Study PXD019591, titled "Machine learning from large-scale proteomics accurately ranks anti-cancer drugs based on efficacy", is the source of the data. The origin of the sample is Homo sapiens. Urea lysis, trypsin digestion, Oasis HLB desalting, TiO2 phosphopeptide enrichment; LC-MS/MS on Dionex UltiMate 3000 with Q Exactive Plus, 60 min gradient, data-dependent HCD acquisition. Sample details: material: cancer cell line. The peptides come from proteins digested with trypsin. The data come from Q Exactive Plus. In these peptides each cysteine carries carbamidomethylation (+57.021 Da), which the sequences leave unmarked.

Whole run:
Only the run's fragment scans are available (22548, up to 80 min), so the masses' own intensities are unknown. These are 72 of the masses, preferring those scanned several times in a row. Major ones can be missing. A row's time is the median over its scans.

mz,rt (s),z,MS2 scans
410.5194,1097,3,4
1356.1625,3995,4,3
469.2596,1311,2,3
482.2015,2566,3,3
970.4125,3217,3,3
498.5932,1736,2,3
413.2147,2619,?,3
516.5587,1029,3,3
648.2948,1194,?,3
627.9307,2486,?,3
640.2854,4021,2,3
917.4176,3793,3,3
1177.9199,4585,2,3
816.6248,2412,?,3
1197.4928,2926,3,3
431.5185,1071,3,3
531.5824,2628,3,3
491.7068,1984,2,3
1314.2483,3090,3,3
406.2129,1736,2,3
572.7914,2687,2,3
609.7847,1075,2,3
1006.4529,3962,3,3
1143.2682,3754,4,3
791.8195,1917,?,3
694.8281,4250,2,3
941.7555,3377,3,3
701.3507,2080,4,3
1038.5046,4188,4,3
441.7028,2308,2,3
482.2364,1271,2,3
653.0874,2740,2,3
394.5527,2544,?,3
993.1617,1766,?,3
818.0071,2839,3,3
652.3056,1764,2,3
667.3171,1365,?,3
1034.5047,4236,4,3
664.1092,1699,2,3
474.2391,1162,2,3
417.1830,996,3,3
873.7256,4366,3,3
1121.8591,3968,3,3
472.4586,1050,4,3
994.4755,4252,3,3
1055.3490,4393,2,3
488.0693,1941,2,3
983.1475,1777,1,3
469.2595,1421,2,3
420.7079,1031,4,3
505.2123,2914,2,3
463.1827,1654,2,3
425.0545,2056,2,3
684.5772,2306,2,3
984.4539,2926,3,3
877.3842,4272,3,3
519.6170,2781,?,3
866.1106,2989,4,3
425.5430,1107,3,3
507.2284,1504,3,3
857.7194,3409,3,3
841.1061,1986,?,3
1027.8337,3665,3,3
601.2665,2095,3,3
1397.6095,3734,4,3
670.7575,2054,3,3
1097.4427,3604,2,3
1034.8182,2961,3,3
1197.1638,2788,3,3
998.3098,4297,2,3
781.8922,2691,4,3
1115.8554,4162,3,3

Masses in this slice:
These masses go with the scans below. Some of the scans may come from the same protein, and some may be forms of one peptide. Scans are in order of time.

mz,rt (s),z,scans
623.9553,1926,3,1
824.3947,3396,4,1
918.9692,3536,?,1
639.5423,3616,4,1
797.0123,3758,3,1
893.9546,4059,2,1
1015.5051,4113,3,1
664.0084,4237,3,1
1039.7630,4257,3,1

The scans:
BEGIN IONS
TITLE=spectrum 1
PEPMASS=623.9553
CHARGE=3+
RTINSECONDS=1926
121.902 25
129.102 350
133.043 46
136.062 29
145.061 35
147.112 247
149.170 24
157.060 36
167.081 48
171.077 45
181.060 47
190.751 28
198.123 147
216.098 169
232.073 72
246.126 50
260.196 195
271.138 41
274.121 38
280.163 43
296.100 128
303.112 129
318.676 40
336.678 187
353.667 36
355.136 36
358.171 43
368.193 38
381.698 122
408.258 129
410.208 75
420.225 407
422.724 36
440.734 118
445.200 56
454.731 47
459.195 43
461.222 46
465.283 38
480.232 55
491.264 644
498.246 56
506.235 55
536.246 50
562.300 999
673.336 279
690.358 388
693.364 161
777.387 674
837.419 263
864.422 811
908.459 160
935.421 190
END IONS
Identified fragments: 562.30 y5, 864.42 y8, 777.39 y7, 491.26 y4, 420.23 y3, 690.36 y6, 129.10 y1-H2O, 673.34 y6-NH3, 837.42 b11-H3PO4, 147.11 y1, 260.20 y2, 935.42 parent²⁺, 216.10 int. SQ, 693.36 b9-H3PO4, 908.46 b12-H3PO4, 198.12 b2-H3PO4, 303.11 int. AAC, 408.26 b4-H3PO4, 296.10 b2, 232.07 int. AC, 498.25 b13-H3PO4²⁺, 506.24 b4, 246.13 int. CL-CO, 454.73 b12-H3PO4²⁺, 133.04 C(cam) immonium, 358.17 int. SQAA, 459.20 b11-H2O²⁺, 271.14 int. QAA, 318.68 b8-H3PO4²⁺, 274.12 int. CL, 465.28 b5-H3PO4, 145.06 int. GS
Assignment: KS[Phospho]PLGGGGGSGASSQAACLK
Confidence: near certain, 99%

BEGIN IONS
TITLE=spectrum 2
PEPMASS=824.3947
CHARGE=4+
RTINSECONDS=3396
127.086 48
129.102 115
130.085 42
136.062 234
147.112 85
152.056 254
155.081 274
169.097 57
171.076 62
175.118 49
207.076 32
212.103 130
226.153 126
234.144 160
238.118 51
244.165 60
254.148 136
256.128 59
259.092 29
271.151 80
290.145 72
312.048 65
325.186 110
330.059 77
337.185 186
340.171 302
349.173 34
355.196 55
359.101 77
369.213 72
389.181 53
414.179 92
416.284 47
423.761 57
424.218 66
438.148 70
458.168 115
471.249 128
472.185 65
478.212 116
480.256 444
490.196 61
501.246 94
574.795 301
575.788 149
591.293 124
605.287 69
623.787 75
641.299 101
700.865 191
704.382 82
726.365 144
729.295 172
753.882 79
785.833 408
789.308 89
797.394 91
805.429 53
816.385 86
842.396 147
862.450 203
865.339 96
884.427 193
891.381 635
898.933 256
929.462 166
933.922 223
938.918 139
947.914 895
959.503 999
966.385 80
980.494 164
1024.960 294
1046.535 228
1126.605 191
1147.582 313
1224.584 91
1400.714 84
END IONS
Identified fragments: 959.50 y9, 891.38 b15²⁺, 480.26 y9²⁺, 785.83 b13²⁺, 1147.58 y11, 340.17 b3-H3PO4, 1024.96 b18²⁺, 155.08 int. PG, 898.93 b16-H3PO4²⁺, 1046.54 y10, 862.45 y8, 700.87 y14²⁺, 729.30 b12²⁺, 234.14 y2, 842.40 b15-H3PO4²⁺, 938.92 b16-H2O²⁺, 254.15 int. PGV, 212.10 int. PN, 471.25 y9-H2O²⁺, 591.29 y5, 478.21 y4, 129.10 y1-H2O, 325.19 int. LPN, 865.34 b7, 147.11 y1, 1400.71 y14, 704.38 y6, 271.15 b2, 966.39 b8, 369.21 int. PGTL, 438.15 b3, 605.29 int. PPCHL, 424.22 int. QTPP, 256.13 int. PGT, 355.20 int. PGVT, 805.43 y7, 238.12 int. PGT-H2O, 127.09 int. PG-CO, 130.09 y1-NH3, 349.17 y3
Assignment: RNS[Phospho]PMAQTPPCHLPNIPGVTSPGTLIEDSK
Confidence: near certain, 98%

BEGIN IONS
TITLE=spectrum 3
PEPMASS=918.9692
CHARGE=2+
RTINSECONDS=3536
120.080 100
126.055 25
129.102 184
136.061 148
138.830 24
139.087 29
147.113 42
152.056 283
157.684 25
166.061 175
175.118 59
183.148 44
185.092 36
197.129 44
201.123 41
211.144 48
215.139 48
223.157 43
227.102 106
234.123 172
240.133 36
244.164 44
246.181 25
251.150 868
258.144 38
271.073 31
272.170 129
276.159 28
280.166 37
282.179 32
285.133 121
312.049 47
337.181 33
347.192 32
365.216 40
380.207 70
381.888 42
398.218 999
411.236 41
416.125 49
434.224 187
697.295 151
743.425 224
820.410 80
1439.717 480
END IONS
Identified fragments: 398.22 b3, 251.15 b2, 1439.72 y13, 743.43 y7, 434.22 y4, 129.10 y1-H2O, 697.30 int. PLATY[Phospho]A, 285.13 int. HF, 120.08 F immonium, 380.21 b3-H2O, 416.13 int. ATY[Phospho], 211.14 int. PL, 183.15 int. PL-CO, 197.13 int. PV, 223.16 a2, 147.11 y1, 201.12 int. IS, 258.14 y2-H2O, 282.18 int. PLA, 347.19 y3
Assignment: IHFPLATY[Phospho]APVISAEK
Confidence: likely, 75%
Not ruled out: IHFPLAT[Phospho]YAPVISAEK [long shot, 15%]

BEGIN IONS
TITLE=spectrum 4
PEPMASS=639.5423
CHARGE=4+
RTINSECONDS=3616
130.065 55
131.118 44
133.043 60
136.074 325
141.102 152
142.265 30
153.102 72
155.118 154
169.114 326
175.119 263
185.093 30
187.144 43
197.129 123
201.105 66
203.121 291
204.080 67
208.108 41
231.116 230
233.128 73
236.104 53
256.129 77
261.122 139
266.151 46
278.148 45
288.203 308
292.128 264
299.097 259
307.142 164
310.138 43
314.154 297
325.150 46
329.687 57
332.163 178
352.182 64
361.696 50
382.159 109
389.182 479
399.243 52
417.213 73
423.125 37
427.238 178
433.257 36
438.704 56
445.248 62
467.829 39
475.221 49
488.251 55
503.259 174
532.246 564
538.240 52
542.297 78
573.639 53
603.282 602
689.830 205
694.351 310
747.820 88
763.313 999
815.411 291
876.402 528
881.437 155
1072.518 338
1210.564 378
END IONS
Identified fragments: 763.31 y7, 603.28 y6, 532.25 y5, 876.40 y8, 389.18 int. PYQ, 1072.52 y10, 136.07 Y immonium, 314.15 b3-H2O, 203.12 a2, 815.41 b7-H2O, 292.13 int. YQ, 175.12 y1, 231.12 b2, 332.16 b3, 427.24 b4-H2O, 261.12 int. PY, 197.13 int. PV, 382.16 y7²⁺, 747.82 y14²⁺, 542.30 b5, 256.13 int. PAS, 233.13 int. PY-CO, 445.25 b4, 133.04 C(cam) immonium, 438.70 y8²⁺, 475.22 y4, 423.13 int. PASS[Phospho]
Assignment: VMTIPYQPMPASS[Phospho]PVICAGGQDR
Confidence: likely, 75%
Not ruled out: VMTIPYQPMPAS[Phospho]SPVICAGGQDR [long shot, 20%]

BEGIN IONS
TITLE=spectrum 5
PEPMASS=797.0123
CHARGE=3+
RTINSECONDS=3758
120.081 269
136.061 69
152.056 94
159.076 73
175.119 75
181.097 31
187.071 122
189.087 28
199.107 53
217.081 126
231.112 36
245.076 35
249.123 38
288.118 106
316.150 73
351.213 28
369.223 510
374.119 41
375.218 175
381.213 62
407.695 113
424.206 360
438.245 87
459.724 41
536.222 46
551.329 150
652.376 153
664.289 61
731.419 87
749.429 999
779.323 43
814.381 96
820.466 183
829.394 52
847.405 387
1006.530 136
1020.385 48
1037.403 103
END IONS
Identified fragments: 749.43 y7-H3PO4, 369.22 y3, 847.41 y7, 424.21 y7²⁺, 120.08 F immonium, 820.47 y8-H3PO4, 375.22 y7-H3PO4²⁺, 652.38 y6-H3PO4, 551.33 y5-H3PO4, 1006.53 y10-H3PO4, 217.08 b2, 187.07 int. GE, 288.12 int. TGE, 1037.40 b9, 814.38 y15-H3PO4²⁺, 438.25 y4-H3PO4, 175.12 y1, 316.15 b3, 159.08 int. TG, 664.29 b6, 199.11 int. PT, 829.39 y7-H2O, 1020.39 b9-NH3, 536.22 y4, 779.32 b7, 374.12 int. DEE, 459.72 y8²⁺, 249.12 int. FT, 231.11 int. FT-H2O, 245.08 int. DE, 181.10 int. PT-H2O, 189.09 a2, 351.21 y3-H2O
Assignment: TDVSNFDEEFTGEAPTLS[Phospho]PPR
Confidence: near certain, 99%

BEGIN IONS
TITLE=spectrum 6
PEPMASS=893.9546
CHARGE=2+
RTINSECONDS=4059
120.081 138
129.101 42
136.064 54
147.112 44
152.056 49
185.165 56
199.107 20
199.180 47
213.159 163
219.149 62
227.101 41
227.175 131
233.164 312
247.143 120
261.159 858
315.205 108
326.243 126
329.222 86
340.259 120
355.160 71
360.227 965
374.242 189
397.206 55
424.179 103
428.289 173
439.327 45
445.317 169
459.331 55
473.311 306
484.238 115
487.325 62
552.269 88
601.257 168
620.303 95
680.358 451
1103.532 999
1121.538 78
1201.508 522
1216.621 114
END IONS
Identified fragments: 1103.53 y10-H3PO4, 360.23 b3, 261.16 b2, 1201.51 y10, 680.36 y6, 233.16 a2, 473.31 b4, 445.32 a4, 601.26 y10²⁺, 213.16 int. VL, 120.08 F immonium, 227.18 int. LL, 326.24 int. VLL, 247.14 int. FV, 484.24 y4, 1216.62 y11-H3PO4, 424.18 y7²⁺, 552.27 y10-H3PO4²⁺, 355.16 int. PEQ, 219.15 int. FV-CO, 185.17 int. VL-CO, 397.21 y3, 199.18 int. LL-CO, 147.11 y1, 129.10 y1-H2O, 227.10 int. PE, 199.11 int. PE-CO
Assignment: LFVLLPEQS[Phospho]PVSYSK
Confidence: near certain, 99%

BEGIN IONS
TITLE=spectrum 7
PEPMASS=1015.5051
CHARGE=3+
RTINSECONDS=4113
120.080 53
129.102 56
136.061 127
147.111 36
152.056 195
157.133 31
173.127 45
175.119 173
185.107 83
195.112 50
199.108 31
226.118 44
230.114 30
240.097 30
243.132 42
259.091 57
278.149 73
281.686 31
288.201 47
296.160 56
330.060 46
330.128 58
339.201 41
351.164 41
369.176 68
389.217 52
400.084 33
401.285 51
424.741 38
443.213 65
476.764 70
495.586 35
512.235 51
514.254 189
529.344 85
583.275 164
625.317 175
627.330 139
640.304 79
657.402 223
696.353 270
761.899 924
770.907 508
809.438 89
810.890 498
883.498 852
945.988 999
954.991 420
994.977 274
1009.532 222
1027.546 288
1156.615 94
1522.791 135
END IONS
Identified fragments: 945.99 y20-H3PO4²⁺, 761.90 y16-H3PO4²⁺, 883.50 y9, 810.89 y16²⁺, 994.98 y20²⁺, 696.35 b7-H2O, 657.40 y7, 1009.53 y11-H3PO4, 514.25 b5, 175.12 y1, 627.33 b6, 1522.79 y16-H3PO4, 1156.62 y12-H3PO4, 809.44 b8-H2O, 529.34 y5, 476.76 y10-H3PO4²⁺, 369.18 int. PPSS, 443.21 b4, 330.13 int. EEA, 259.09 int. EE, 296.16 b3-H2O, 120.08 F immonium, 401.29 y3, 195.11 int. PP, 288.20 y2, 243.13 int. LE, 199.11 int. TP, 157.13 a2, 230.11 int. QT
Assignment: ALEEALSIQTPPSSPPTAFGS[Phospho]PEGAGALLR
Confidence: very likely, 85%
Not ruled out: ALEEALSIQTPPSSPPT[Phospho]AFGSPEGAGALLR [long shot, 5%]

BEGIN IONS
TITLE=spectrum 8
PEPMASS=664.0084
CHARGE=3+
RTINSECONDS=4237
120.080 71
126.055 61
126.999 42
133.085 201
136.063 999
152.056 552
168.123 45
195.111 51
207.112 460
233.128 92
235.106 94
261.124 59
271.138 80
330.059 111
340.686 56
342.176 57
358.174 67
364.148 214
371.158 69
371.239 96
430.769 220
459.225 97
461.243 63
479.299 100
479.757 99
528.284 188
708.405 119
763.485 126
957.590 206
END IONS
Identified fragments: 207.11 a2, 430.77 y8-H3PO4²⁺, 364.15 b3, 957.59 y9-H3PO4, 528.28 y9²⁺, 763.49 y7-H3PO4, 708.41 y13-H3PO4²⁺, 479.30 y9-H3PO4²⁺, 479.76 y8²⁺, 459.23 b4-H2O, 371.24 y3, 235.11 b2, 233.13 int. PY-CO, 120.08 F immonium, 358.17 int. PPY, 261.12 int. PY, 195.11 int. PP
Assignment: SFELPPYTPPPILS[Phospho]PVR
Confidence: very likely, 90%

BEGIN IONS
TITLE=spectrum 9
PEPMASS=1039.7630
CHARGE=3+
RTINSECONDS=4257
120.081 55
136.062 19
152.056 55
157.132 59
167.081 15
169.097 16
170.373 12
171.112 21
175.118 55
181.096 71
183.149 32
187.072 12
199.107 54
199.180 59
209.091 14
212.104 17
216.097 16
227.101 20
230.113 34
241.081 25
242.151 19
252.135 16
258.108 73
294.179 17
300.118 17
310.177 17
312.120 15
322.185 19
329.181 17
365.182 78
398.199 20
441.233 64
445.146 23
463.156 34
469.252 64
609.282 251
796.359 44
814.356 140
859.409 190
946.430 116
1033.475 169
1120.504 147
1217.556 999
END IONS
Identified fragments: 1217.56 y11, 609.28 y11²⁺, 859.41 y7, 1033.48 y9, 1120.50 y10, 814.36 b9-H3PO4, 258.11 int. QE, 181.10 int. PT-H2O, 469.25 y3, 157.13 a2, 120.08 F immonium, 175.12 y1, 199.11 int. PT, 463.16 int. T[Phospho]PPS, 230.11 int. QE-CO, 171.11 int. IG, 227.10 int. EP, 322.19 y2, 242.15 b3, 329.18 b4, 209.09 int. EP-H2O, 187.07 int. GE
Assignment: AIGSGESET[Phospho]PPST[Phospho]PTAQEPSSSGGFEFFR
Confidence: long shot, 30%
Not ruled out: AIGSGES[Phospho]ETPPST[Phospho]PTAQEPSSSGGFEFFR [long shot, 20%]; AIGSGESET[Phospho]PPS[Phospho]TPTAQEPSSSGGFEFFR [long shot, 10%]; AIGSGES[Phospho]ETPPS[Phospho]TPTAQEPSSSGGFEFFR [long shot, 5%]; anything else [long shot, 35%]

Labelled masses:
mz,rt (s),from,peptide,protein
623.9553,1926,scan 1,KS[Phospho]PLGGGGGSGASSQAACLK,MSL1
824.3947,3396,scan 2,RNS[Phospho]PMAQTPPCHLPNIPGVTSPGTLIEDSK,EIF4EBP2
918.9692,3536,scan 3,IHFPLATY[Phospho]APVISAEK (site uncertain),TUBA1B (or a close relative)
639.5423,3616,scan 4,VMTIPYQPMPASS[Phospho]PVICAGGQDR (site uncertain),PCBP1
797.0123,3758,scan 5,TDVSNFDEEFTGEAPTLS[Phospho]PPR,PKN1
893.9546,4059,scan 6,LFVLLPEQS[Phospho]PVSYSK,USP47
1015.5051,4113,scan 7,ALEEALSIQTPPSSPPTAFGS[Phospho]PEGAGALLR (site uncertain),TNIP1
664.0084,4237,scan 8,SFELPPYTPPPILS[Phospho]PVR,MIDEAS
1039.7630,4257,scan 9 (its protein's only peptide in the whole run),AIGSGESET[Phospho]PPST[Phospho]PTAQEPSSSGGFEFFR (only a guess),"RIC1, if the peptide is right (rests on one peptide)"